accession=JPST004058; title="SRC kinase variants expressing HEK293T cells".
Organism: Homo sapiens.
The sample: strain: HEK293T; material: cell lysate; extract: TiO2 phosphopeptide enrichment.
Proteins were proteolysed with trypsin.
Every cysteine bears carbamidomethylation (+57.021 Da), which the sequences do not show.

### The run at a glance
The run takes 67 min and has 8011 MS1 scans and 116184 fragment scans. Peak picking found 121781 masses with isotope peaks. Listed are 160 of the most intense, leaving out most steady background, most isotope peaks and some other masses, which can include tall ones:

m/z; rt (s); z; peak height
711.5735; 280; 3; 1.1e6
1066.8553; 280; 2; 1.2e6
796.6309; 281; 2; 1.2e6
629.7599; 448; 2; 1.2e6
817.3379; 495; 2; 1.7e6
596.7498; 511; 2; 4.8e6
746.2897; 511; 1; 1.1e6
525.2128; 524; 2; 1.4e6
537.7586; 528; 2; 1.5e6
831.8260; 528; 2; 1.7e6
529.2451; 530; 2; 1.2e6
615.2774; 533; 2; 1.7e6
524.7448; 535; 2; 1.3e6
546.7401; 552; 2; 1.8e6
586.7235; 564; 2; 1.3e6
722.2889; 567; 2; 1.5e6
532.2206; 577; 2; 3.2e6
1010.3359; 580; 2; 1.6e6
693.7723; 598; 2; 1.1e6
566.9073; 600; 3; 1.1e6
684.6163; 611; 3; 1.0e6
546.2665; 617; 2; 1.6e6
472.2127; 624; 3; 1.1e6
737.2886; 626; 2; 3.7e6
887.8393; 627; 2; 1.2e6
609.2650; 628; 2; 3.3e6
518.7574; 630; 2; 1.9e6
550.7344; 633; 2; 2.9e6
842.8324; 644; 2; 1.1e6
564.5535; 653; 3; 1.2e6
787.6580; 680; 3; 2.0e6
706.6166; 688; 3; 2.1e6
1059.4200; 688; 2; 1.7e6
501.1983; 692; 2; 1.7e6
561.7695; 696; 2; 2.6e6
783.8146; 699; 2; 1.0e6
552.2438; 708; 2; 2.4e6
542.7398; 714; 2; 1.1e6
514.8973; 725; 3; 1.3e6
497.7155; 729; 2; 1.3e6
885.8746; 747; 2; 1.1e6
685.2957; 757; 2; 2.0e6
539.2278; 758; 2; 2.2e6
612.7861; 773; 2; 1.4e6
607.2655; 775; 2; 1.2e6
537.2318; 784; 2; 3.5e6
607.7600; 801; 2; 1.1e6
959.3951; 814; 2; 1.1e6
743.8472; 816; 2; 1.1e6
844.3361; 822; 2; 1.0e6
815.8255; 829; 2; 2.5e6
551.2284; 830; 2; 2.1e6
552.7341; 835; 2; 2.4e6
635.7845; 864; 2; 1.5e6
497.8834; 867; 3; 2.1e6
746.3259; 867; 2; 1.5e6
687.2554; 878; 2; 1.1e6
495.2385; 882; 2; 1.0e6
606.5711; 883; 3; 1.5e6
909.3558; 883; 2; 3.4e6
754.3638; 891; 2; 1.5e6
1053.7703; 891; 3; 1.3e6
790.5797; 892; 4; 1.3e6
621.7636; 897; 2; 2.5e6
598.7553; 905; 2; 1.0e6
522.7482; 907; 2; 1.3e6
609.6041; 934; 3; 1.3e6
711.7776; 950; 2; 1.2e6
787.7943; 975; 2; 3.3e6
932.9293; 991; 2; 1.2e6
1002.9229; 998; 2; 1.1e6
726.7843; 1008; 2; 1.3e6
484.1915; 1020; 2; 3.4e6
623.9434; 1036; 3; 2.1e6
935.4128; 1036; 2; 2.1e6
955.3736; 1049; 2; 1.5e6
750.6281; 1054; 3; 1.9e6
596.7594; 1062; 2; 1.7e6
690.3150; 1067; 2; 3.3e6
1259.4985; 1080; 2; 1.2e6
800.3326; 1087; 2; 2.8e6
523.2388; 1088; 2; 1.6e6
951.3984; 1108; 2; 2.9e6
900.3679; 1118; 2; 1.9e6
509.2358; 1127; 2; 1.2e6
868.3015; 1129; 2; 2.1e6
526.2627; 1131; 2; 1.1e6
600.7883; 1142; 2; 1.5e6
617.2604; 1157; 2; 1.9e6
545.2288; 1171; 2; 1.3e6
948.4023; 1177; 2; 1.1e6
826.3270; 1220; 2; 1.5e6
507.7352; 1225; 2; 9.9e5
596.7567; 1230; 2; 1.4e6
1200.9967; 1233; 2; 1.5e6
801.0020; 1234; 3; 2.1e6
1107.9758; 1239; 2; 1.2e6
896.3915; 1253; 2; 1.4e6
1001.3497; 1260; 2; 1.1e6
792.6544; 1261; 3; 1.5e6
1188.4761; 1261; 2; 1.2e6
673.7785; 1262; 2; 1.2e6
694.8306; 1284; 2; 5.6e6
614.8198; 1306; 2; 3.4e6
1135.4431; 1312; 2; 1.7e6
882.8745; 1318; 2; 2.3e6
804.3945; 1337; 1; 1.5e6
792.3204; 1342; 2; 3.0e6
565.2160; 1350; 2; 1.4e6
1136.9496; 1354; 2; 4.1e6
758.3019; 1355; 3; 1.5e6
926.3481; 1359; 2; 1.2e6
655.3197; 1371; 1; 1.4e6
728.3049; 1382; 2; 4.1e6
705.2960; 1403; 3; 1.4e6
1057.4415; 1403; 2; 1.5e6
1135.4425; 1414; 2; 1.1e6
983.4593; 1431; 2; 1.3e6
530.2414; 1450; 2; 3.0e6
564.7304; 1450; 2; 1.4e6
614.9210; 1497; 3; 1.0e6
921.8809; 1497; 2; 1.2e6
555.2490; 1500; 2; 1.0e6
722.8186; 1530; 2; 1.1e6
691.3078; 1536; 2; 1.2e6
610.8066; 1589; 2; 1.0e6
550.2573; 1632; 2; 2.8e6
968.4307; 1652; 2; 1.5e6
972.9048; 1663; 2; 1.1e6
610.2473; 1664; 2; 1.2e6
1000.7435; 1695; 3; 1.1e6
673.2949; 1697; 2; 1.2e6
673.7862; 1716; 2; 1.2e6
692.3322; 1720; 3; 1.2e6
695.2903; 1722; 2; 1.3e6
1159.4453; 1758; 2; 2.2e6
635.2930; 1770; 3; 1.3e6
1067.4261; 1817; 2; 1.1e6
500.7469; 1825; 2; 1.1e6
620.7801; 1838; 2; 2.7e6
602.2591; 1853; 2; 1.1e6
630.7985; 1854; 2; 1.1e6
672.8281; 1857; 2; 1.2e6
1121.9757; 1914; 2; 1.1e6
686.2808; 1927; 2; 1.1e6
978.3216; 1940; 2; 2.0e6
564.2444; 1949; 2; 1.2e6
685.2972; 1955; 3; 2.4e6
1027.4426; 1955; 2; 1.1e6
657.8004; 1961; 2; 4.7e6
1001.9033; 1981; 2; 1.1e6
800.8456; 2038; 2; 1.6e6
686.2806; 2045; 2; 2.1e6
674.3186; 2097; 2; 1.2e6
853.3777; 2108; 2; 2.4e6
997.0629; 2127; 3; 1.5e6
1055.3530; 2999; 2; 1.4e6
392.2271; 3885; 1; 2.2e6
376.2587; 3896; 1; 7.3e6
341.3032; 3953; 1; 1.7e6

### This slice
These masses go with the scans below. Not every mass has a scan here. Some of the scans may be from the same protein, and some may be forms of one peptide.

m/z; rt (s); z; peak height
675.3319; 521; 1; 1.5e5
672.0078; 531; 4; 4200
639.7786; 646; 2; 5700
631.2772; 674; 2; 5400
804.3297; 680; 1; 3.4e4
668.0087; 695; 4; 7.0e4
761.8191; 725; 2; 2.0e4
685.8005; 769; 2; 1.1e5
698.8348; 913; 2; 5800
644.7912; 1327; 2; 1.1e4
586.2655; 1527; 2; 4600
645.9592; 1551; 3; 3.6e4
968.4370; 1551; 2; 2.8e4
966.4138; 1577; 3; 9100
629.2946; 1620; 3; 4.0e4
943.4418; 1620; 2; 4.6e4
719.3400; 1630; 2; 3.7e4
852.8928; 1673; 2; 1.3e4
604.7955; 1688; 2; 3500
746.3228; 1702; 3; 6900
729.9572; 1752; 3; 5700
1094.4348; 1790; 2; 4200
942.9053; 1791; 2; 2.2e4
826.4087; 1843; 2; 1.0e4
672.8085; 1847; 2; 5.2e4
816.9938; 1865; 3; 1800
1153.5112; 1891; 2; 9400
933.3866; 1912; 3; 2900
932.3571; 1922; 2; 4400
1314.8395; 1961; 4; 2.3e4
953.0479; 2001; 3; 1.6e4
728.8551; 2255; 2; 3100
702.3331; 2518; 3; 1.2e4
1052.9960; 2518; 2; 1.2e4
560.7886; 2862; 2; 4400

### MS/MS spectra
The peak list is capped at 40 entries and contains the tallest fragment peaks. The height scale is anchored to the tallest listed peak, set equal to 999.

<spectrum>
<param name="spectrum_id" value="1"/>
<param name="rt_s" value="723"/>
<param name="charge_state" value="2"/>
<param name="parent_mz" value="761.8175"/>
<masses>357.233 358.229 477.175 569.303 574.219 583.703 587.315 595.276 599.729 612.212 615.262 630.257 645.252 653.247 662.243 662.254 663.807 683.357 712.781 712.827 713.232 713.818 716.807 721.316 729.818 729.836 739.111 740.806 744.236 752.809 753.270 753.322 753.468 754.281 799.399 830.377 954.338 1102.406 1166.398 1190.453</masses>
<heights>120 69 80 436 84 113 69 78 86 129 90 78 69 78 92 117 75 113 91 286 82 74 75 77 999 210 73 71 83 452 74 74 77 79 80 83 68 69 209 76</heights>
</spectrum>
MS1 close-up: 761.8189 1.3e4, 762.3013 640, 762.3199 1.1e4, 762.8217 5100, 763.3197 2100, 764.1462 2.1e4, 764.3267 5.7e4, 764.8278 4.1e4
Best hit: SIRPDNM(ox)SEY(ph)SK
How sure: 0.90
Source protein: Histone deacetylase 2 (HDAC2, Q92769) (or a close relative)
Annotation: 477.175 y3 | 569.303 b5 | 583.703 y9^2 | 645.252 b10^2 | 653.247 y10-NH3^2 | 683.357 b6 | 712.827 precursor-H3PO4^2 | 729.818 precursor-CH4SO^2 | 752.809 precursor-H2O^2 | 830.377 b7 | 954.338 y7 | 1102.406 y9-CH4SO | 1166.398 y9

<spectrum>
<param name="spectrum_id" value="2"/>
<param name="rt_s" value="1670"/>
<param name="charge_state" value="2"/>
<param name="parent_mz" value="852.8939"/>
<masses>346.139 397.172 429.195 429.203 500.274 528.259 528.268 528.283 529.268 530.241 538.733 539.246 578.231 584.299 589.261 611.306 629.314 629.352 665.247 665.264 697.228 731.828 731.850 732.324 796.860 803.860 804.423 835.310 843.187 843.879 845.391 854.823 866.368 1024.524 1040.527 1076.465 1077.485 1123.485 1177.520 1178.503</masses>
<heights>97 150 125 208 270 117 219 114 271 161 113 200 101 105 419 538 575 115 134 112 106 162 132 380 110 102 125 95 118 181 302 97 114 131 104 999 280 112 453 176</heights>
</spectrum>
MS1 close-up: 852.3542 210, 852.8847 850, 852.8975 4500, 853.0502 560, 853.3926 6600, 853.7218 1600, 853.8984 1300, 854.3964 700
Best hit: LEGEVTPNSLSTSY(ph)K
How sure: 0.80
Source protein: Ankyrin repeat and KH domain-containing protein 1 (ANKHD1, Q8IWZ3), if the peptide is right
Annotation: 429.195 b4 | 500.274 a5 | 528.268 b5 | 538.733 y9^2 | 578.231 y4 | 589.261 y10^2 | 611.306 b6-H2O | 629.314 b6 | 665.247 y5 | 731.828 y13^2 | 843.879 precursor-H2O^2 | 1040.527 b10 | 1076.465 y9 | 1177.520 y10

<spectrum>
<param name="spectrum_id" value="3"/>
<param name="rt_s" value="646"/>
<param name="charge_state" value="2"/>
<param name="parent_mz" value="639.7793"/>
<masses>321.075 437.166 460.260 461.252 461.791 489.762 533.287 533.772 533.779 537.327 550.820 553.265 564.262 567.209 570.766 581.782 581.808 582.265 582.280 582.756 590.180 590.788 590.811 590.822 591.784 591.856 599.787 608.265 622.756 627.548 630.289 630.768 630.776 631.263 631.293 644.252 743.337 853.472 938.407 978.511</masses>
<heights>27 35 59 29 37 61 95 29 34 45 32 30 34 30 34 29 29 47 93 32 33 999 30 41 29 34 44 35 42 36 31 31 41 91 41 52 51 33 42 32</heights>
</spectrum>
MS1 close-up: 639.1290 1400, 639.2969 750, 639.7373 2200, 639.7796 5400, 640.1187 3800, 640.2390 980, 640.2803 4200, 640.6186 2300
Best hit: DSGSDLS(ph)HRPK
How sure: 0.45
Lower-ranked matches: DSGS(ph)DLSHRPK (prob. 0.45)
Too few site-determining ions to place the modification firmly.
Source protein: Histone acetyltransferase KAT7 (KAT7, O95251)
Annotation for the leading candidate: 461.252 y8-H3PO4^2 | 489.762 y9-H3PO4^2 | 537.327 y4 | 582.265 y10^2 | 590.788 precursor-H3PO4^2 | 630.776 precursor-H2O^2 | 631.263 precursor-NH3^2 | 644.252 b7-H3PO4 | 978.511 y9-H3PO4

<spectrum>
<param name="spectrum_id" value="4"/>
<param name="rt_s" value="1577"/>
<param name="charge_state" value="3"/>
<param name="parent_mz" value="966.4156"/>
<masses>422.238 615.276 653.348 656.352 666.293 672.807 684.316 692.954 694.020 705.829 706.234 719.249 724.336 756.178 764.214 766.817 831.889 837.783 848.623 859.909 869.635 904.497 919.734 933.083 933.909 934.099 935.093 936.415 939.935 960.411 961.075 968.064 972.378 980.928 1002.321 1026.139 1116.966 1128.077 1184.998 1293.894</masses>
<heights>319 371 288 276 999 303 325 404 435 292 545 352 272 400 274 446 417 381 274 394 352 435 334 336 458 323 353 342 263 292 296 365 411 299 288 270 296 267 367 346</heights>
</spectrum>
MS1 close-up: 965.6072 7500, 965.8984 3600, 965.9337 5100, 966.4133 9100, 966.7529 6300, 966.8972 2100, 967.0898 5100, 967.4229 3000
Best hit: KNSVHEQEAINS(ph)DPELSNCENFQK
How sure: 0.30
Lower-ranked matches: KNSVHEQEAINSDPELS(ph)NCENFQK (prob. 0.15); KNS(ph)VHEQEAINSDPELSNCENFQK (prob. 0.15)
Too few site-determining ions to place the modification firmly.
Source protein: Spindle and kinetochore-associated protein 3 (SKA3, Q8IX90), if the peptide is right
Annotation for the leading candidate: 422.238 y3 | 766.817 b13^2 | 936.415 b16^2 | 960.411 precursor-H2O^3 | 1116.966 b19^2

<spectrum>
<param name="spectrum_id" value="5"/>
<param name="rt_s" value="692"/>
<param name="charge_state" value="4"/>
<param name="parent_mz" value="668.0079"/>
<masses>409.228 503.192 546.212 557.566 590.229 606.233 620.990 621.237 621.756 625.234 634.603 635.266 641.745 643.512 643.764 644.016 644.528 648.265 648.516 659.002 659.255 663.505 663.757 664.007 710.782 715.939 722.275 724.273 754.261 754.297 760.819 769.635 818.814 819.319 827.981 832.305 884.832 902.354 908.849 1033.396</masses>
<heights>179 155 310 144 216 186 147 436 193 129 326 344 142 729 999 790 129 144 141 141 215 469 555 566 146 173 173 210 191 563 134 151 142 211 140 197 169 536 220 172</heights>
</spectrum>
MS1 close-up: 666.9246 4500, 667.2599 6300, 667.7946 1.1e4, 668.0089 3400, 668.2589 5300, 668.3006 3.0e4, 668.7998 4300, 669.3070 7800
Best hit: STSSHGTDEMESSSY(ph)RDRS(ph)PHR
How sure: 0.50
Lower-ranked matches: STSSHGTDEMESSS(ph)YRDRS(ph)PHR (prob. 0.10); STSSHGTDEMESS(ph)SYRDRS(ph)PHR (prob. 0.10); STSSHGTDEMESSS(ph)Y(ph)RDRSPHR (prob. 0.05)
Too few site-determining ions to place the modification firmly.
Source protein: PHD finger protein 6 (PHF6, Q8IWS0), if the peptide is right
Annotation for the leading candidate: 409.228 y3 | 503.192 y11^3 | 546.212 y12^3 | 620.990 y20^4 | 625.234 b12^2 | 643.512 precursor-H3PO4^4 | 643.764 precursor-H3PO4^4 isotope | 644.016 precursor-H3PO4^4 2nd isotope | 663.505 precursor-H2O^4 | 663.757 precursor-NH3^4 | 664.007 precursor-NH3^4 isotope | 710.782 y10^2 | 754.261 b19^3 | 754.297 y11^2 | 769.635 y18^3 | 818.814 y12^2 | 819.319 y12^2 isotope | 832.305 b21^3 | 902.354 b9 | 1033.396 b10

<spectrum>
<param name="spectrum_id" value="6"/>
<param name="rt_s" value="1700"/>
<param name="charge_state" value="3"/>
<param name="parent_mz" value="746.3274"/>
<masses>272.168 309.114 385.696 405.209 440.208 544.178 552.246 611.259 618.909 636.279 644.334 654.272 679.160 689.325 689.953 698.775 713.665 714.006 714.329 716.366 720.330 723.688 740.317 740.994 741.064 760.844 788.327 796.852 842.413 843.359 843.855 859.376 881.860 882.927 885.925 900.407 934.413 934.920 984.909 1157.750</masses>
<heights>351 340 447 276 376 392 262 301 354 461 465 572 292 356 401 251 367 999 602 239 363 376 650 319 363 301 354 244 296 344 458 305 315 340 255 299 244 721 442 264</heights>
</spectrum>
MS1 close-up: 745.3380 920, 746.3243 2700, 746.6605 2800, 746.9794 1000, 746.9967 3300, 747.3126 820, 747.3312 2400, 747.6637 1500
Best hit: YLQAHTQSVYNY(ph)HLS(ph)PR
How sure: 0.45
Lower-ranked matches: YLQAHTQSVY(ph)NYHLS(ph)PR (prob. 0.40)
Too few site-determining ions to place the modification firmly.
Source protein: ETS domain-containing transcription factor ERF (ERF, P50548)
Annotation for the leading candidate: 272.168 y2 | 405.209 b3 | 552.246 y4 | 654.272 y15^3 | 689.325 y5 | 713.665 precursor-H3PO4^3 | 740.317 precursor-H2O^3 | 842.413 b7 | 843.359 b13^2 | 843.855 b13^2 isotope | 934.413 b15-H3PO4^2

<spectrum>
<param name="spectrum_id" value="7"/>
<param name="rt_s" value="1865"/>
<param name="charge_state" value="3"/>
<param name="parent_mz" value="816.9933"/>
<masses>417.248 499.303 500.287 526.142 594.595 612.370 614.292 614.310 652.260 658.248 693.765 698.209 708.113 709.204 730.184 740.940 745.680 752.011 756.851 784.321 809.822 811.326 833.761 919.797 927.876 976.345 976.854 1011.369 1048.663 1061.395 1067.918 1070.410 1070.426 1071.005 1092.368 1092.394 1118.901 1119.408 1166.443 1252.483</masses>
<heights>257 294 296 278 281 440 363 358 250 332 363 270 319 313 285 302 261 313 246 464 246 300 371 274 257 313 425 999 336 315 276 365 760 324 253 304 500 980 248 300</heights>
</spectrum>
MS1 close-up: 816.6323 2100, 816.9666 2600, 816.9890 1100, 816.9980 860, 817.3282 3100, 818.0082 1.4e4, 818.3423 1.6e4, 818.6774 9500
Best hit: VLSQALNGDS(ph)DS(ph)EDMLNSEHK
How sure: 0.70
Lower-ranked matches: VLSQALNGDSDS(ph)EDMLNS(ph)EHK (prob. 0.10)
Too few site-determining ions to place the modification firmly.
Source protein: Bromodomain and WD repeat-containing protein 1 (BRWD1, Q9NSI6), if the peptide is right
Annotation for the leading candidate: 612.370 b6 | 614.292 y5 | 784.321 precursor-H3PO4^3 | 811.326 precursor-NH3^3 | 833.761 y13^2 | 1011.369 y17^2 | 1118.901 y19^2 | 1119.408 y19^2 isotope | 1166.443 y20-H2O^2

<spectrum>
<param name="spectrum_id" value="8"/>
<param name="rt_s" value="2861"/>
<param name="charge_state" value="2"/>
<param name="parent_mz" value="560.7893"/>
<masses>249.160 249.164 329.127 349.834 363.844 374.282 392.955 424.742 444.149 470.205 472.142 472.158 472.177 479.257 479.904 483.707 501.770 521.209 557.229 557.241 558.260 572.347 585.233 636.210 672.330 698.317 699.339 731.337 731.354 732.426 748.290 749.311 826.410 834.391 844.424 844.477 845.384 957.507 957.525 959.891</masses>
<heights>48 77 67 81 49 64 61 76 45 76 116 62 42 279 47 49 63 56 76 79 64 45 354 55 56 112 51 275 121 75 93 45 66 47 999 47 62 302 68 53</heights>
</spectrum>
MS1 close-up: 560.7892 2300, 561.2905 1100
Best hit: YLIY(ph)DIIK
How sure: 0.99
Source protein: mRNA-capping enzyme (RNGTT, O60942)
Annotation: 249.160 a2 | 470.205 internal LIY(ph) | 479.257 y7^2 | 585.233 internal LIY(ph)D | 731.337 y5 | 748.290 b5 | 826.410 y6-H2O | 844.424 y6 | 957.507 y7

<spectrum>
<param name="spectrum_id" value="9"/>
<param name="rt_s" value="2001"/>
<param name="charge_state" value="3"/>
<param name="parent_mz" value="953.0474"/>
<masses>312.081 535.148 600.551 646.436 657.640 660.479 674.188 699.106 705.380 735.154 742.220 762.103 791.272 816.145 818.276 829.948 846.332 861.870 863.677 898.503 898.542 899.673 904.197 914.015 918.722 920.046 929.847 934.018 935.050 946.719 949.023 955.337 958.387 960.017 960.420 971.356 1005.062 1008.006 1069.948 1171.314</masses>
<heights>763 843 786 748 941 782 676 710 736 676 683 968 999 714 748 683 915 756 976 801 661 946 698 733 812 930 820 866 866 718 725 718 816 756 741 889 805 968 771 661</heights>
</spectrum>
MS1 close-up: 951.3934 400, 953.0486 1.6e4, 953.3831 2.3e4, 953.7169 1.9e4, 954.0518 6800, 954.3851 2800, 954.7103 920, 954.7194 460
Best hit: TAHNSEADLEESFNEHELEPS(ph)S(ph)PK
How sure: 0.15
Lower-ranked matches: T(ph)AHNSEADLEESFNEHELEPSS(ph)PK (prob. 0.10); TAHNS(ph)EADLEES(ph)FNEHELEPSSPK (prob. 0.05); TAHNS(ph)EADLEESFNEHELEPSS(ph)PK (prob. 0.05)
Too few site-determining ions to place the modification firmly.
Source protein: PHD finger protein 6 (PHF6, Q8IWS0), if the peptide is right
Annotation for the leading candidate: none

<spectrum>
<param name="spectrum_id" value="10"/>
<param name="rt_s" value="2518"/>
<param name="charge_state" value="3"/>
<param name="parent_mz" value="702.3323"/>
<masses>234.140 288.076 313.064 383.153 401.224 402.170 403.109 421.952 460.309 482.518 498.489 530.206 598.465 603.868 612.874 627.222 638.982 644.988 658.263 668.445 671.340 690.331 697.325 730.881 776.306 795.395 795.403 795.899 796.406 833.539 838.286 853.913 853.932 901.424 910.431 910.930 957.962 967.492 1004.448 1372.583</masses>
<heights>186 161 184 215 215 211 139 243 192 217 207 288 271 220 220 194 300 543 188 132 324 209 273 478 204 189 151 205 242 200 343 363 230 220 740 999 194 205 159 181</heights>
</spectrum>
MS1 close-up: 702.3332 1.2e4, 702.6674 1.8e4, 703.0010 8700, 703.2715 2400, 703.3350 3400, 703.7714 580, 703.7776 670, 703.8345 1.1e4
Best hit: DGIDDESY(ph)GQIFKPIISK
How sure: 0.90
Source protein: Histone deacetylase 2 (HDAC2, Q92769)
Annotation: 234.140 y2 | 383.153 b4-H2O | 460.309 y4 | 627.222 b6-H2O | 668.445 y6-NH3 | 730.881 y12^2 | 795.403 y13^2 | 795.899 y13^2 isotope | 796.406 y13^2 2nd isotope | 901.424 y15-H2O^2 | 910.431 y15^2 | 910.930 y15^2 isotope | 957.962 y16-H2O^2

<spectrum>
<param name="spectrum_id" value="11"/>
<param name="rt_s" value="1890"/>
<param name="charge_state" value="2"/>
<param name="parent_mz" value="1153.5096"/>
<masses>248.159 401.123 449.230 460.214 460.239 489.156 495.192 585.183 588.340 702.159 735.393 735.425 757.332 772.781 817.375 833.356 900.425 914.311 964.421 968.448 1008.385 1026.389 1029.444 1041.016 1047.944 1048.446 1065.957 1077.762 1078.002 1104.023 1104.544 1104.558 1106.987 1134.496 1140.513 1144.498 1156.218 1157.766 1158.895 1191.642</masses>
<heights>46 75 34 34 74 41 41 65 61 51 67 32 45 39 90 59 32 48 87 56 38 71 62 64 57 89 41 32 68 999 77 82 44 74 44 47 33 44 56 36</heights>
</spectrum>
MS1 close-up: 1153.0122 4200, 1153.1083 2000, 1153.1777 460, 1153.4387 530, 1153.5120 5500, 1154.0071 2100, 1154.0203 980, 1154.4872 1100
Best hit: DPPES(ph)IGGPGGTGGGGSGGGKREDK
How sure: 0.35
Lower-ranked matches: DPPESIGGPGGT(ph)GGGGSGGGKREDK (prob. 0.15); DPPESIGGPGGTGGGGS(ph)GGGKREDK (prob. 0.10)
Too few site-determining ions to place the modification firmly.
Source protein: Gap junction delta-2 protein (GJD2, Q9UKL4), if the peptide is right
Annotation for the leading candidate: 1026.389 b11-H2O | 1104.544 y12 | 1144.498 precursor-H2O^2

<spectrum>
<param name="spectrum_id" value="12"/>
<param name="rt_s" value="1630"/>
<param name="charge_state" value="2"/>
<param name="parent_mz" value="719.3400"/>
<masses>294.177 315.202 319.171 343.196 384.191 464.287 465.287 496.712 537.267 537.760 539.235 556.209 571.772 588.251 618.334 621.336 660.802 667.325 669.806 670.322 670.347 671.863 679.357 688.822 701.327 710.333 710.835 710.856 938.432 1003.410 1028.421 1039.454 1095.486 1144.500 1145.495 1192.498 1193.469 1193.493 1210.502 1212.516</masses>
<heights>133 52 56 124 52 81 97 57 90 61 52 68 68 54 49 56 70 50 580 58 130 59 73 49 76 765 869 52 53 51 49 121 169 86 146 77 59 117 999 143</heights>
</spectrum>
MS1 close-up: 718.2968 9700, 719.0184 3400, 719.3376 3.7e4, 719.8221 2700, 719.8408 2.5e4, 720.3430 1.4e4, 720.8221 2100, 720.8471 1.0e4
Best hit: VKN(deam)GTTY(ph)EGIFK
How sure: 0.40
Source protein: Ataxin-2-like protein (ATXN2L, Q8WWM7), if the peptide is right
Annotation: 294.177 y2 | 315.202 a3 | 343.196 b3 | 464.287 y4 | 539.235 y9-H2O^2 | 660.802 y11-H2O^2 | 669.806 y11^2 | 670.347 precursor-H3PO4^2 | 710.333 precursor-H2O^2 | 710.835 precursor-NH3^2 | 1095.486 y9 | 1144.500 b10 | 1192.498 y10-H2O | 1193.469 y10-NH3 | 1210.502 y10

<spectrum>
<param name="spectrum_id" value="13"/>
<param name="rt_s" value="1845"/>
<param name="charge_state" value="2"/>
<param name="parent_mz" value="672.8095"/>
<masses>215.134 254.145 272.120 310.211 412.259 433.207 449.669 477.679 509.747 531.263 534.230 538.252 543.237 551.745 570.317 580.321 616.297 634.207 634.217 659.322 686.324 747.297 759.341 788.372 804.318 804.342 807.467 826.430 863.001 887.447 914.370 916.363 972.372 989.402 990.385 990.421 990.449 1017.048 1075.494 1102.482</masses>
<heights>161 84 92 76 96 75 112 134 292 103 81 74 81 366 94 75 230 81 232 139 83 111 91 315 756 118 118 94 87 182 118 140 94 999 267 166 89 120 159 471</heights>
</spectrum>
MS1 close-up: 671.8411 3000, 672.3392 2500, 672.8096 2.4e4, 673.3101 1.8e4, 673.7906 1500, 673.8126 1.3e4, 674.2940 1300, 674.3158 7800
Best hit: ELLGQGIDY(ph)EK
How sure: 0.99
Source protein: COMM domain-containing protein 4 (COMMD4, Q9H0A8)
Annotation: 543.237 y9-NH3^2 | 551.745 y9^2 | 634.217 y4 | 747.297 y5 | 804.318 y6 | 826.430 b8 | 914.370 y7-H2O | 972.372 y8-NH3 | 989.402 y8 | 1102.482 y9

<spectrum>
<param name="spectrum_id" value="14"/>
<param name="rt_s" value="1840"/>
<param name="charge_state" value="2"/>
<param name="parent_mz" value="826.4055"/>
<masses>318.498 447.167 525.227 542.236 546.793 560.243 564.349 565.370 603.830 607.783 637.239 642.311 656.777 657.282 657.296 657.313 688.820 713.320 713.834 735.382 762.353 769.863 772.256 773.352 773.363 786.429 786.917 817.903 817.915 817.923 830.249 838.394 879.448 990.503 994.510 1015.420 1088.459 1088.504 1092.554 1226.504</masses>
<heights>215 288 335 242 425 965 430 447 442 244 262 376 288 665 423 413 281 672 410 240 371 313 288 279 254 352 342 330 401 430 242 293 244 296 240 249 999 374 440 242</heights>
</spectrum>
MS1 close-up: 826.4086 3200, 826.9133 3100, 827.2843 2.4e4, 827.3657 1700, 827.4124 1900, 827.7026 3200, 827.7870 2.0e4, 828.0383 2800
Best hit: ILLSHGEENVIY(ph)GK
How sure: 0.99
Source protein: Caspase-7 (CASP7, P55210)
Annotation: 447.167 y3 | 542.236 y4-H2O | 546.793 b10^2 | 560.243 y4 | 564.349 b5 | 656.777 y11^2 | 713.320 y12^2 | 769.863 y13^2 | 773.363 y6 | 817.903 precursor-NH3^2 | 879.448 b8 | 1088.459 y9 | 1092.554 b10

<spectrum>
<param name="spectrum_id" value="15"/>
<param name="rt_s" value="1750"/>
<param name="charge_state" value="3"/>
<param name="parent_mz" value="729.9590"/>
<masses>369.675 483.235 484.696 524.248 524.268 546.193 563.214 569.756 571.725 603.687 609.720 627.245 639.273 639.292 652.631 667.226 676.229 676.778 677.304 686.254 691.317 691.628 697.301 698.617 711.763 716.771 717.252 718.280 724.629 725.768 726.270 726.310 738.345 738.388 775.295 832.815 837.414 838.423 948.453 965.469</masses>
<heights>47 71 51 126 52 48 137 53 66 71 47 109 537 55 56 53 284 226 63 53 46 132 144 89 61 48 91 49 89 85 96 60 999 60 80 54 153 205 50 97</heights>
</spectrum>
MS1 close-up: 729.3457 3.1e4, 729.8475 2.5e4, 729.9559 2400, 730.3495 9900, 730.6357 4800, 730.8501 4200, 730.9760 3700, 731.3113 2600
Best hit: QTRSS(ph)GS(ph)ETEQVVDFSDR
How sure: 0.15
Lower-ranked matches: QTRS(ph)SGS(ph)ETEQVVDFSDR (prob. 0.15); QTRS(ph)S(ph)GSETEQVVDFSDR (prob. 0.15); QTRS(ph)SGSET(ph)EQVVDFSDR (prob. 0.05)
Too few site-determining ions to place the modification firmly.
Source protein: Histone acetyltransferase KAT7 (KAT7, O95251), if the peptide is right
Annotation for the leading candidate: 369.675 y6^2 | 483.235 y8^2 | 524.248 y4 | 563.214 b10-H3PO4^2 | 603.687 b10-NH3^2 | 627.245 b11-H3PO4^2 | 639.273 y5 | 667.226 b11-H2O^2 | 676.229 b11^2 | 676.778 b12-H3PO4^2 | 697.301 precursor-H3PO4^3 | 717.252 b12-NH3^2 | 725.768 b12^2 | 726.270 b12^2 isotope | 726.310 b13-H3PO4^2 | 738.345 y6 | 775.295 b13^2 | 832.815 b14^2 | 837.414 y7 | 965.469 y8

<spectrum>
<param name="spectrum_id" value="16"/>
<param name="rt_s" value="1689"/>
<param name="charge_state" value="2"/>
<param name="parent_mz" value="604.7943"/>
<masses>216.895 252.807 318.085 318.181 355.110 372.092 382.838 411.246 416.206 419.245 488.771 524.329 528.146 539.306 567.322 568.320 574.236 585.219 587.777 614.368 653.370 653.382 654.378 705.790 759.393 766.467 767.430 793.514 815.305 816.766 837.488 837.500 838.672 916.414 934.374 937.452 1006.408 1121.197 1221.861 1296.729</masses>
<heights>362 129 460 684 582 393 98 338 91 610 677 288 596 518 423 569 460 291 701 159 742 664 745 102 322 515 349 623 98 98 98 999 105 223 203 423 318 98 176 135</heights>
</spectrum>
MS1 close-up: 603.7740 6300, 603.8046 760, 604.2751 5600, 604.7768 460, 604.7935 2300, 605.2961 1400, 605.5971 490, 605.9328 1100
Best hit: Y(ph)QALELHVR
How sure: 0.99
Source protein: Zinc finger protein ZFAT (ZFAT, Q9P243)
Annotation: 318.181 y5-H2O^2 | 372.092 b2 | 411.246 y3 | 419.245 y7^2 | 524.329 y4 | 653.370 y5 | 766.467 y6 | 837.488 y7

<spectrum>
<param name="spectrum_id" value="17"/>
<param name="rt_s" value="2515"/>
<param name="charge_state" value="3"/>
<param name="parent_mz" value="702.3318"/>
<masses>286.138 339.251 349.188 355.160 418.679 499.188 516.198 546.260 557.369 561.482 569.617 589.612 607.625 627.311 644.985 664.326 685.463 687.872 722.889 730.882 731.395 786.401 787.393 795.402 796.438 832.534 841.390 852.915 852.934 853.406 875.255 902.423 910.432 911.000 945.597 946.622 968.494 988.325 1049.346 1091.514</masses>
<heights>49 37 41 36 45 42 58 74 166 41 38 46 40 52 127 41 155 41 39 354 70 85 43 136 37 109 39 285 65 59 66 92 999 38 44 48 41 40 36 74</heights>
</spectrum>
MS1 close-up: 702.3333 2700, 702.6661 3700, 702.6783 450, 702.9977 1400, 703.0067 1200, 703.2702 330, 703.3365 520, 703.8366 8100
Same precursor as scan 10 and at about the same time. Shared peaks include that scan's y12^2, y13^2 and y15^2.
Best hit: DGIDDESY(ph)GQIFKPIISK
How sure: 0.90
Source protein: Histone deacetylase 2 (HDAC2, Q92769)
Annotation: 286.138 b3 | 516.198 b5 | 557.369 y5 | 644.985 y16^3 | 685.463 y6 | 730.882 y12^2 | 786.401 y13-H2O^2 | 795.402 y13^2 | 832.534 y7 | 852.915 y14^2 | 910.432 y15^2 | 945.597 y8

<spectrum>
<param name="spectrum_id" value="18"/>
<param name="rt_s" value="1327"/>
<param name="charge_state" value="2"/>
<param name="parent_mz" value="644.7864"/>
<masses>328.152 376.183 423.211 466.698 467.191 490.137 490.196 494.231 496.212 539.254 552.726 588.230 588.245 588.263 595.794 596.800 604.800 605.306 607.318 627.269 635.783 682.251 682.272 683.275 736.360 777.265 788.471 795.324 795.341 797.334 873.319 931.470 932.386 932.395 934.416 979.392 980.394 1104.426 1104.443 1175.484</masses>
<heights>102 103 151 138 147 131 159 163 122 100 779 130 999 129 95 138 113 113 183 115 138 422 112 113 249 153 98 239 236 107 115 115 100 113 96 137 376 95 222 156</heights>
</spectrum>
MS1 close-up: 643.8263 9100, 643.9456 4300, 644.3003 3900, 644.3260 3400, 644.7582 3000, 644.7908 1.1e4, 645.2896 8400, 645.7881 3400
Best hit: LAGDHIEY(ph)YK
How sure: 0.95
Source protein: Mitochondrial inner membrane protein OXA1L (OXA1L, Q15070)
Annotation: 466.698 y6^2 | 490.196 b8^2 | 494.231 b5 | 552.726 y8^2 | 588.245 y9^2 | 595.794 precursor-H3PO4^2 | 607.318 b6 | 635.783 precursor-H2O^2 | 682.251 y4 | 736.360 b7 | 795.324 y5 | 932.395 y6 | 979.392 b8 | 1104.443 y8 | 1175.484 y9

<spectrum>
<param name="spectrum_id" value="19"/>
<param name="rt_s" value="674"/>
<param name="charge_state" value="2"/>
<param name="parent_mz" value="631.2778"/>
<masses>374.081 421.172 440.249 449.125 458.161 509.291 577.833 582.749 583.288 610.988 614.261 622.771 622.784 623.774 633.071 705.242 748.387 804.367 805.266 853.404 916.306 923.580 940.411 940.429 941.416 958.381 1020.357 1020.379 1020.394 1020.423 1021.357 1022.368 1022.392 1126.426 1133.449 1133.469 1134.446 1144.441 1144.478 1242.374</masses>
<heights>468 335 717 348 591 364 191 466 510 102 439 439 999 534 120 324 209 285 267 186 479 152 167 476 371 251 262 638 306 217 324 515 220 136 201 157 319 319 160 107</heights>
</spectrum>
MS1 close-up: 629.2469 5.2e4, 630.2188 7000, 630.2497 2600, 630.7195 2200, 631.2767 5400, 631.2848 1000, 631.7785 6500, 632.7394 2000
Best hit: KLSQEEY(ph)ER
How sure: 0.98
Source protein: Transport and Golgi organization protein 1 homolog (MIA3, Q5JRA6)
Annotation: 440.249 b4-NH3 | 458.161 y6-H2O^2 | 622.771 precursor-NH3^2 | 805.266 y5 | 916.306 y6-NH3 | 958.381 b7 | 1020.357 y7 | 1133.449 y8

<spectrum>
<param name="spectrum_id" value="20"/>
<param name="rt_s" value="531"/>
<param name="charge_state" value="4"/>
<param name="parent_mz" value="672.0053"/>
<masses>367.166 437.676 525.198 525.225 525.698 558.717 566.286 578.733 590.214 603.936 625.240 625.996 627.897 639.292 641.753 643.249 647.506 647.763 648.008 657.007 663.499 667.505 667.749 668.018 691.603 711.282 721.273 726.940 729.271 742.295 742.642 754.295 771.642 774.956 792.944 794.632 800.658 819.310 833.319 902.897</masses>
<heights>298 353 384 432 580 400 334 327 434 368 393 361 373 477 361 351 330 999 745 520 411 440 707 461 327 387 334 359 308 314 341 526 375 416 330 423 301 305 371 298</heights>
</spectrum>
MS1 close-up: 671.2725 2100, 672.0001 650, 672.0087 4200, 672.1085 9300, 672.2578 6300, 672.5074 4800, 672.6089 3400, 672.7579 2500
Best hit: no confident match

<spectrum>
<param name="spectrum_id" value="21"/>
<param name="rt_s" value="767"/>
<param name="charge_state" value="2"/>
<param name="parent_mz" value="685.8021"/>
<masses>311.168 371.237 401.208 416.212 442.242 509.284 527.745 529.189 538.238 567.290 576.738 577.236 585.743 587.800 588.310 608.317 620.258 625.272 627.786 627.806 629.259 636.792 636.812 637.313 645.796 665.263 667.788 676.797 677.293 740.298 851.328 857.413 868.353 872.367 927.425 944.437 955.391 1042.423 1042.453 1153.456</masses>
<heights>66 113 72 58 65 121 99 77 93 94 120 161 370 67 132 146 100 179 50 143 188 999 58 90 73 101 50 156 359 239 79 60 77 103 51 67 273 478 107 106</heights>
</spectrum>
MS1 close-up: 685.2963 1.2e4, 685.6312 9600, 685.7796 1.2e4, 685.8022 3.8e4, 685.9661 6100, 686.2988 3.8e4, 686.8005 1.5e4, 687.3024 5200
Best hit: LSQSSQDSS(ph)PVR
How sure: 0.95
Source protein: Histone acetyltransferase KAT7 (KAT7, O95251)
Annotation: 311.168 b3-H2O | 371.237 y3 | 416.212 b4 | 538.238 y4 | 576.738 y10-H2O^2 | 577.236 y10-NH3^2 | 585.743 y10^2 | 620.258 y11-H2O^2 | 625.272 y5 | 629.259 y11^2 | 636.812 precursor-H3PO4^2 | 637.313 precursor-H3PO4^2 isotope | 676.797 precursor-H2O^2 | 677.293 precursor-NH3^2 | 740.298 y6 | 851.328 y7-NH3 | 857.413 y8-H3PO4 | 868.353 y7 | 944.437 y9-H3PO4 | 955.391 y8 | 1042.423 y9 | 1153.456 y10-NH3

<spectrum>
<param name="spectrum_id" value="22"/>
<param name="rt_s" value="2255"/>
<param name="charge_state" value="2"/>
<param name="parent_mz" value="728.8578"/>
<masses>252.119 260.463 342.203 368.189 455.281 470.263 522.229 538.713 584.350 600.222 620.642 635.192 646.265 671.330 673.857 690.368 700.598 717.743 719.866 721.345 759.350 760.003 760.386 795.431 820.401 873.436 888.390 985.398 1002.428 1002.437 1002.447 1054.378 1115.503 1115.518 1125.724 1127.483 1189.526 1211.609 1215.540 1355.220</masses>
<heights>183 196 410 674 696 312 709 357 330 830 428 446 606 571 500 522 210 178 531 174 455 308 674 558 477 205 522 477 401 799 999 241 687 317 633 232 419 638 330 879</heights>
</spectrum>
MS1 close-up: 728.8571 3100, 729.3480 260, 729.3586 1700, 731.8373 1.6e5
Best hit: VEILNELY(ph)QQK
How sure: 0.99
Source protein: Transport and Golgi organization protein 1 homolog (MIA3, Q5JRA6)
Annotation: 342.203 b3 | 455.281 b4 | 470.263 internal EILN | 646.265 y4 | 719.866 precursor-H2O^2 | 759.350 y5 | 888.390 y6 | 985.398 y7-NH3 | 1002.428 y7 | 1115.518 y8

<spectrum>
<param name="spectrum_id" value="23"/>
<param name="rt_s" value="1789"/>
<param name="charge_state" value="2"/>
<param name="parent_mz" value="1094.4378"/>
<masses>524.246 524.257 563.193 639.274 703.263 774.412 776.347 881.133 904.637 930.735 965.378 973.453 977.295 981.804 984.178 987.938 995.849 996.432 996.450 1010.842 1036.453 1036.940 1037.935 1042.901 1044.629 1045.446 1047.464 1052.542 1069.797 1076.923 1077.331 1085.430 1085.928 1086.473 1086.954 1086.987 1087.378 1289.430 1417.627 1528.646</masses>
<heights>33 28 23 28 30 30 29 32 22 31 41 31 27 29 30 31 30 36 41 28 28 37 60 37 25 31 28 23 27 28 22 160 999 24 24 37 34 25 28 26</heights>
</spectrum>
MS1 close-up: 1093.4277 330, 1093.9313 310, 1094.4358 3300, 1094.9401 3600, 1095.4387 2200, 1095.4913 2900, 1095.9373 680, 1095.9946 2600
Best hit: QTRS(ph)SGS(ph)ETEQVVDFSDR
How sure: 0.10
Lower-ranked matches: QTRSS(ph)GS(ph)ETEQVVDFSDR (prob. 0.10); QTRS(ph)S(ph)GSETEQVVDFSDR (prob. 0.10); QTRS(ph)SGSET(ph)EQVVDFSDR (prob. 0.05)
Too few site-determining ions to place the modification firmly.
Source protein: Histone acetyltransferase KAT7 (KAT7, O95251), if the peptide is right
Annotation for the leading candidate: 524.246 y4 | 639.274 y5 | 1045.446 precursor-H3PO4^2 | 1077.331 b9-NH3 | 1085.430 precursor-H2O^2 | 1085.928 precursor-NH3^2

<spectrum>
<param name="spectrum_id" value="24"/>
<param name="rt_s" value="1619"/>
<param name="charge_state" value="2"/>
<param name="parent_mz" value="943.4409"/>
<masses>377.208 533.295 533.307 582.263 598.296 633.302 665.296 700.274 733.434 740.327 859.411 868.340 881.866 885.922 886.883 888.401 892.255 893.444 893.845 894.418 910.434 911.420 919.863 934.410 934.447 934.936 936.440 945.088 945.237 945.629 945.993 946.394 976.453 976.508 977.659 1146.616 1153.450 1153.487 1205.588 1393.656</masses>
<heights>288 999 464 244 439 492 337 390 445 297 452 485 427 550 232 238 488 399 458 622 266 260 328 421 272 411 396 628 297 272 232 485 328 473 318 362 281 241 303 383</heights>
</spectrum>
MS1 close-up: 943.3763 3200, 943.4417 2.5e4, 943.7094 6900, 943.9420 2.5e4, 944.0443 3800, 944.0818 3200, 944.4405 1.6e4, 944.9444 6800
Best hit: IHEDSTGGIY(ph)TVGVTTR
How sure: 0.90
Source protein: Kinesin-like protein KIF21A (KIF21A, Q7Z4S6)
Annotation: 377.208 y3 | 533.307 y5 | 582.263 b5 | 665.296 b6-H2O | 733.434 y7 | 740.327 b7 | 886.883 y16^2 | 910.434 b9 | 934.447 precursor-H2O^2 | 934.936 precursor-NH3^2 | 976.453 y8 | 1153.450 b10

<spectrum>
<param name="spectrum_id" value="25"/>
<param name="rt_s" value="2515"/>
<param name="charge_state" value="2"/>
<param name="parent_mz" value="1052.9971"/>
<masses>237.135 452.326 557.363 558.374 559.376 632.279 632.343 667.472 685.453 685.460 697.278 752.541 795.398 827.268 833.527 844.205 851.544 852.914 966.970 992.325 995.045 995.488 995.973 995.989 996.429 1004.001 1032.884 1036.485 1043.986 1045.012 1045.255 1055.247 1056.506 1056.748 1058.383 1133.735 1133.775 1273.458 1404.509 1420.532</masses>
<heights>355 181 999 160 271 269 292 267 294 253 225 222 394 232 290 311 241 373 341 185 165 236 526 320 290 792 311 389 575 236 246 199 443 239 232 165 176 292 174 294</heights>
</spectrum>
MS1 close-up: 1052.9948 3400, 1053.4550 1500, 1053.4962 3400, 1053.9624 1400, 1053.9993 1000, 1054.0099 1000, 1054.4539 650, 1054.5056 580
The same neutral mass as scan 17, at another charge and at about the same time. Recurring here: that scan's y5, y6, y13^2 and y14^2.
Best hit: DGIDDESY(ph)GQIFKPIISK
How sure: 0.85
Source protein: Histone deacetylase 2 (HDAC2, Q92769)
Annotation: 557.363 y5 | 685.460 y6 | 795.398 y13^2 | 852.914 y14^2 | 966.970 y16^2 | 995.488 y17^2 | 995.989 y17^2 isotope | 1004.001 precursor-H3PO4^2 | 1043.986 precursor-H2O^2 | 1273.458 b11 | 1420.532 b12

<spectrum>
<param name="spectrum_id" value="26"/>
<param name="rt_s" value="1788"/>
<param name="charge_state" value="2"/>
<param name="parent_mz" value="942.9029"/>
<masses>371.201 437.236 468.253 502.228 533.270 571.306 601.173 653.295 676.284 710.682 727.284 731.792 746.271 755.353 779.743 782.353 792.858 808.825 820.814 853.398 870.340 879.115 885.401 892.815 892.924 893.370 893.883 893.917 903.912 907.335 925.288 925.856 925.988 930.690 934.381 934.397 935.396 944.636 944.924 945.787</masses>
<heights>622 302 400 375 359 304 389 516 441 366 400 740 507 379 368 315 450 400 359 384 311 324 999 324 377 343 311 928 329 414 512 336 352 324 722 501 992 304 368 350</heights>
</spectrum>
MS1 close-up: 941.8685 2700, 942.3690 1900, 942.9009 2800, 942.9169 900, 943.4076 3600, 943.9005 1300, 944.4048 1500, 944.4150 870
Best hit: DRVPT(ph)YQYNMNFEK
How sure: 0.50
Lower-ranked matches: DRVPTY(ph)QYNMNFEK (prob. 0.25); DRVPTYQY(ph)NMNFEK (prob. 0.15)
Too few site-determining ions to place the modification firmly.
Source protein: Caspase-7 (CASP7, P55210)
Annotation for the leading candidate: 371.201 b3 | 468.253 b4 | 731.792 b11^2 | 782.353 y6 | 885.401 y13^2 | 893.917 precursor-H3PO4^2 | 934.397 precursor-NH3^2

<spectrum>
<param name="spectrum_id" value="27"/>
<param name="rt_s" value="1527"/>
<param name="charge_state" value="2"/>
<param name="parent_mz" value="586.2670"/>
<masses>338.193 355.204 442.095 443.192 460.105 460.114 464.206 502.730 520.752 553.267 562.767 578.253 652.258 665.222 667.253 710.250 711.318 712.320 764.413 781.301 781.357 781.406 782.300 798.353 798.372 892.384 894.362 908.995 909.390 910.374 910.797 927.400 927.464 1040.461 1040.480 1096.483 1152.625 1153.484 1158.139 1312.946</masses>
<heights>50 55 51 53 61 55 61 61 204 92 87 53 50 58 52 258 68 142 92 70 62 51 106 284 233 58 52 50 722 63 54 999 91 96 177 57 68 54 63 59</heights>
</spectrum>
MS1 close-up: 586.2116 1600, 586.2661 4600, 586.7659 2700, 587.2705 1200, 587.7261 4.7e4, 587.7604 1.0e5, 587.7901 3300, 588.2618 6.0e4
Best hit: MLESY(ph)LHAK
How sure: 0.99
Source protein: Histone-arginine methyltransferase CARM1 (CARM1, Q86X55)
Annotation: 355.204 y3 | 443.192 b4-H2O | 460.114 internal ESY(ph) | 464.206 y7^2 | 520.752 y8^2 | 711.318 y5 | 798.353 y6 | 909.390 y7-H2O | 910.374 y7-NH3 | 927.400 y7 | 1040.480 y8

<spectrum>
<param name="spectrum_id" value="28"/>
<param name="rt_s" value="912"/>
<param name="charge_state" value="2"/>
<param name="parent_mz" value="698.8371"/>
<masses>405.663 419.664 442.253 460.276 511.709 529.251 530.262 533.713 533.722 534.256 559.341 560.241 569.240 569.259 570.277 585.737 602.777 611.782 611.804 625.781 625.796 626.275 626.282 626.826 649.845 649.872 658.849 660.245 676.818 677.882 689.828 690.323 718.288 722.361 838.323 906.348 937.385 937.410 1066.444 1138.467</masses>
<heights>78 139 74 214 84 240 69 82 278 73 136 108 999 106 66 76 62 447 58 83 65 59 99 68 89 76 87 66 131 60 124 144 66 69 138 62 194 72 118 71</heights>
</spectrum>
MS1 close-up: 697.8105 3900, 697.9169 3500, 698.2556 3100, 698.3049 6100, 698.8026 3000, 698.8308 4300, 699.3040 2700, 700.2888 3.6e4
Best hit: ATY(ph)REHVEAIK
How sure: 0.99
Source protein: Outer kinetochore KNL1 complex subunit ZWINT (ZWINT, O95229)
Annotation: 419.664 b6^2 | 460.276 y4 | 533.722 b8^2 | 559.341 y5 | 560.241 b9-H2O^2 | 569.240 b9^2 | 625.781 b10^2 | 626.282 b10^2 isotope | 649.845 precursor-H3PO4^2 | 689.828 precursor-H2O^2 | 690.323 precursor-NH3^2 | 838.323 b6 | 937.385 b7 | 1066.444 b8

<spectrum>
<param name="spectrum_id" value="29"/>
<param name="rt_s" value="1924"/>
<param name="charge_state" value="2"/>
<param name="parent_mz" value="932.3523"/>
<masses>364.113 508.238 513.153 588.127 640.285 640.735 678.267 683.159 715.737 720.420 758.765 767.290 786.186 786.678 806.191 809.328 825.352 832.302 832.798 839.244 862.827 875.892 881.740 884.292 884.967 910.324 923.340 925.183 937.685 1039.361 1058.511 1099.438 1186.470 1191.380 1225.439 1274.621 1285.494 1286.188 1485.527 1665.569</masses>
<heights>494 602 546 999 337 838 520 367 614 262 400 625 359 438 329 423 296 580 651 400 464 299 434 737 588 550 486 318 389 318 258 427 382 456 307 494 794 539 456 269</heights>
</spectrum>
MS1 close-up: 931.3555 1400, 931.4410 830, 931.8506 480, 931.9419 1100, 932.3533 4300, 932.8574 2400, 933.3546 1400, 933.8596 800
Best hit: TVFY(ph)SSCNDAMEMTK
How sure: 0.98
Source protein: Outer kinetochore KNL1 complex subunit KNL1 (KNL1, Q8NG31)
Annotation: 508.238 y4 | 678.267 b5 | 758.765 y12^2 | 825.352 y7 | 832.302 y13^2 | 832.798 y13^2 isotope | 923.340 precursor-H2O^2 | 1039.361 b8 | 1099.438 y9 | 1186.470 y10 | 1225.439 b10 | 1485.527 b12

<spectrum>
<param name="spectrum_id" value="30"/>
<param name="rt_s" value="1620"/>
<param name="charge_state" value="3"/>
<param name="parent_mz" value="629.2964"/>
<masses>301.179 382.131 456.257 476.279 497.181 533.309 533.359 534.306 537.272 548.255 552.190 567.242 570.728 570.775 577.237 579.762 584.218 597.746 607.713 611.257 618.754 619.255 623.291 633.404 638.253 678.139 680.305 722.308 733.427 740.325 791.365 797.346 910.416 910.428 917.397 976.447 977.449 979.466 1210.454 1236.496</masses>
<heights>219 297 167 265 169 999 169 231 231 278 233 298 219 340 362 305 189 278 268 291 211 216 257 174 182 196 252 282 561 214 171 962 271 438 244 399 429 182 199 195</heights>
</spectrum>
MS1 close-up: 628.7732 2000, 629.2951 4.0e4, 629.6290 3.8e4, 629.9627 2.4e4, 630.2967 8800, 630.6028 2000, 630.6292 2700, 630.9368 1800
Same neutral mass as scan 24, in a different charge state and at about the same time. The peaks in common include that scan's b7, b9, y5, y7 and y8.
Best hit: IHEDSTGGIY(ph)TVGVTTR
How sure: 0.90
Source protein: Kinesin-like protein KIF21A (KIF21A, Q7Z4S6)
Annotation: 476.279 y4 | 533.309 y5 | 577.237 b10^2 | 618.754 b11-H2O^2 | 619.255 b11-H2O^2 isotope | 623.291 precursor-H2O^3 | 722.308 b7-H2O | 733.427 y7 | 740.325 b7 | 797.346 b8 | 910.428 b9 | 976.447 y8 | 977.449 y8 isotope | 1236.496 b11-H2O

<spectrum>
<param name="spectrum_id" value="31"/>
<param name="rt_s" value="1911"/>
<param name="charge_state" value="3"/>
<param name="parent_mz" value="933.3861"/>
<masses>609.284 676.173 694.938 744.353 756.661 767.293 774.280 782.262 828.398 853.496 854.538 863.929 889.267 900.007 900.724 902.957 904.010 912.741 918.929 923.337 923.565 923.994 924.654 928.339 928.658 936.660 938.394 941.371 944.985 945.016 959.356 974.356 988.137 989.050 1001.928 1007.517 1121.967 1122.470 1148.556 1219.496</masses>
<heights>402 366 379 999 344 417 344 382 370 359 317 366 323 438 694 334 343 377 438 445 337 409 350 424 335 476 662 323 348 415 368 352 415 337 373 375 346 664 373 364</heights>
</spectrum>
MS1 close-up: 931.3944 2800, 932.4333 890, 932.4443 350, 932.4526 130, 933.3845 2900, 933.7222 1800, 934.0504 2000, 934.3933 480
Best hit: YRSSPTVY(ph)NSPTDKEDY(ph)MTDLR
How sure: 0.25
Lower-ranked matches: YRSSPTVY(ph)NS(ph)PTDKEDYMTDLR (prob. 0.10); YRSS(ph)PTVY(ph)NSPTDKEDYMTDLR (prob. 0.05)
Too few site-determining ions to place the modification firmly.
Source protein: Transmembrane protein 209 (TMEM209, Q96SK2), if the peptide is right
Annotation for the leading candidate: 900.724 precursor-H3PO4^3

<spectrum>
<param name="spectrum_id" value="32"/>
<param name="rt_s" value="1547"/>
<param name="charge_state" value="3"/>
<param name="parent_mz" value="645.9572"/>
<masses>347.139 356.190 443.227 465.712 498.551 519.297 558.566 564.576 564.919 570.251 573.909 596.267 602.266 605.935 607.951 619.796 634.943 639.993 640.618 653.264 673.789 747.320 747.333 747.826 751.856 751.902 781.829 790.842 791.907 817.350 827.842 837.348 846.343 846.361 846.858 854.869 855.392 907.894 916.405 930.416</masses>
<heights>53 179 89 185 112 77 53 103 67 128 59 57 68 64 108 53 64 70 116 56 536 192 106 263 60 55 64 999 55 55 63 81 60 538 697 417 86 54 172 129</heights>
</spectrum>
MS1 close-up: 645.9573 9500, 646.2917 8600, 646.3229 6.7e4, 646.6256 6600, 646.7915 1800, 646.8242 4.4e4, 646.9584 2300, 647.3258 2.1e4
Best hit: NLQSFGTEEPAY(ph)STRR
How sure: 0.90
Source protein: Histone acetyltransferase KAT7 (KAT7, O95251)
Annotation: 356.190 b3 | 443.227 b4 | 465.712 y7^2 | 519.297 y4 | 570.251 y14^3 | 673.789 y11^2 | 747.320 y12^2 | 747.826 y12^2 isotope | 781.829 y13-H2O^2 | 790.842 y13^2 | 846.361 y14-NH3^2 | 846.858 y14-NH3^2 isotope | 854.869 y14^2 | 930.416 y7

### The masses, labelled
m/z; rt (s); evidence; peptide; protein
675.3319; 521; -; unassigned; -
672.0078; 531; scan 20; unassigned; -
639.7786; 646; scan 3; DSGSDLS(ph)HRPK (site uncertain); KAT7
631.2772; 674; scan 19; KLSQEEY(ph)ER; MIA3
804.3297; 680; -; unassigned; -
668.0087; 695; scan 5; STSSHGTDEMESSSY(ph)RDRS(ph)PHR (uncertain); PHF6, if the peptide is right
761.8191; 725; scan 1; SIRPDNM(ox)SEY(ph)SK; HDAC2 (or a close relative)
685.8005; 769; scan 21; LSQSSQDSS(ph)PVR; KAT7
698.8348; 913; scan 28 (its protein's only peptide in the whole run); ATY(ph)REHVEAIK; ZWINT (rests on one peptide)
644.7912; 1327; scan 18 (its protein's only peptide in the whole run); LAGDHIEY(ph)YK; OXA1L (rests on one peptide)
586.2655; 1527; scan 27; MLESY(ph)LHAK; CARM1
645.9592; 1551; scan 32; NLQSFGTEEPAY(ph)STRR; KAT7
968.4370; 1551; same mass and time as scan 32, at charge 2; NLQSFGTEEPAY(ph)STRR; KAT7
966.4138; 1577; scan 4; KNSVHEQEAINS(ph)DPELSNCENFQK (only a guess); SKA3, if the peptide is right
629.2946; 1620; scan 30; IHEDSTGGIY(ph)TVGVTTR; KIF21A
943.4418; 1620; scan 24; IHEDSTGGIY(ph)TVGVTTR; KIF21A
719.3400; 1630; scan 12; VKN(deam)GTTY(ph)EGIFK (only a guess); ATXN2L, if the peptide is right
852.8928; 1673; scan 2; LEGEVTPNSLSTSY(ph)K (uncertain); ANKHD1, if the peptide is right
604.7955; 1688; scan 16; Y(ph)QALELHVR; ZFAT
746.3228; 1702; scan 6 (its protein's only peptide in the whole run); YLQAHTQSVYNY(ph)HLS(ph)PR (site uncertain); ERF (rests on one peptide)
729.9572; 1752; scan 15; QTRSS(ph)GS(ph)ETEQVVDFSDR (only a guess); KAT7, if the peptide is right
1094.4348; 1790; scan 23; QTRS(ph)SGS(ph)ETEQVVDFSDR (only a guess); KAT7, if the peptide is right
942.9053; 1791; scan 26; DRVPT(ph)YQYNMNFEK (site uncertain); CASP7
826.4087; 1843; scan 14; ILLSHGEENVIY(ph)GK; CASP7
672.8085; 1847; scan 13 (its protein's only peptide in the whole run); ELLGQGIDY(ph)EK; COMMD4 (rests on one peptide)
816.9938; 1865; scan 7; VLSQALNGDS(ph)DS(ph)EDMLNSEHK (uncertain); BRWD1, if the peptide is right
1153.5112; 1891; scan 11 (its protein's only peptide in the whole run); DPPES(ph)IGGPGGTGGGGSGGGKREDK (only a guess); GJD2, if the peptide is right (rests on one peptide)
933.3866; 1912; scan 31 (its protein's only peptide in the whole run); YRSSPTVY(ph)NSPTDKEDY(ph)MTDLR (only a guess); TMEM209, if the peptide is right (rests on one peptide)
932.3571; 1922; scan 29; TVFY(ph)SSCNDAMEMTK; KNL1
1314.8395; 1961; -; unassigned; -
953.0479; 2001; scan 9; TAHNSEADLEESFNEHELEPS(ph)S(ph)PK (only a guess); PHF6, if the peptide is right
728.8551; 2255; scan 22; VEILNELY(ph)QQK; MIA3
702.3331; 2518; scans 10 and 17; DGIDDESY(ph)GQIFKPIISK; HDAC2
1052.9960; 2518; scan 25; DGIDDESY(ph)GQIFKPIISK; HDAC2
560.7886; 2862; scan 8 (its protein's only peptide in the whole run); YLIY(ph)DIIK; RNGTT (rests on one peptide)

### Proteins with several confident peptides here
- Scans 1, 10, 17 and 25: 2 peptides of Histone deacetylase 2 (HDAC2, Q92769). These scans cover residues 79-90 and 231-248 of its 488 residues. 1 of the peptides could also come from a close relative.
- Scans 3, 21 and 32: 3 peptides of Histone acetyltransferase KAT7 (KAT7, O95251). These scans cover residues 49-76 and 161-171 of its 611 residues. Scans 15 and 23 may belong here too.
- Scans 14 and 26: 2 peptides of Caspase-7 (CASP7, P55210). These scans cover residues 53-66 and 140-153 of its 303 residues.
- Scans 19 and 22: 2 peptides of Transport and Golgi organization protein 1 homolog (MIA3, Q5JRA6). These scans cover residues 1520-1530 and 1537-1545 of its 1907 residues.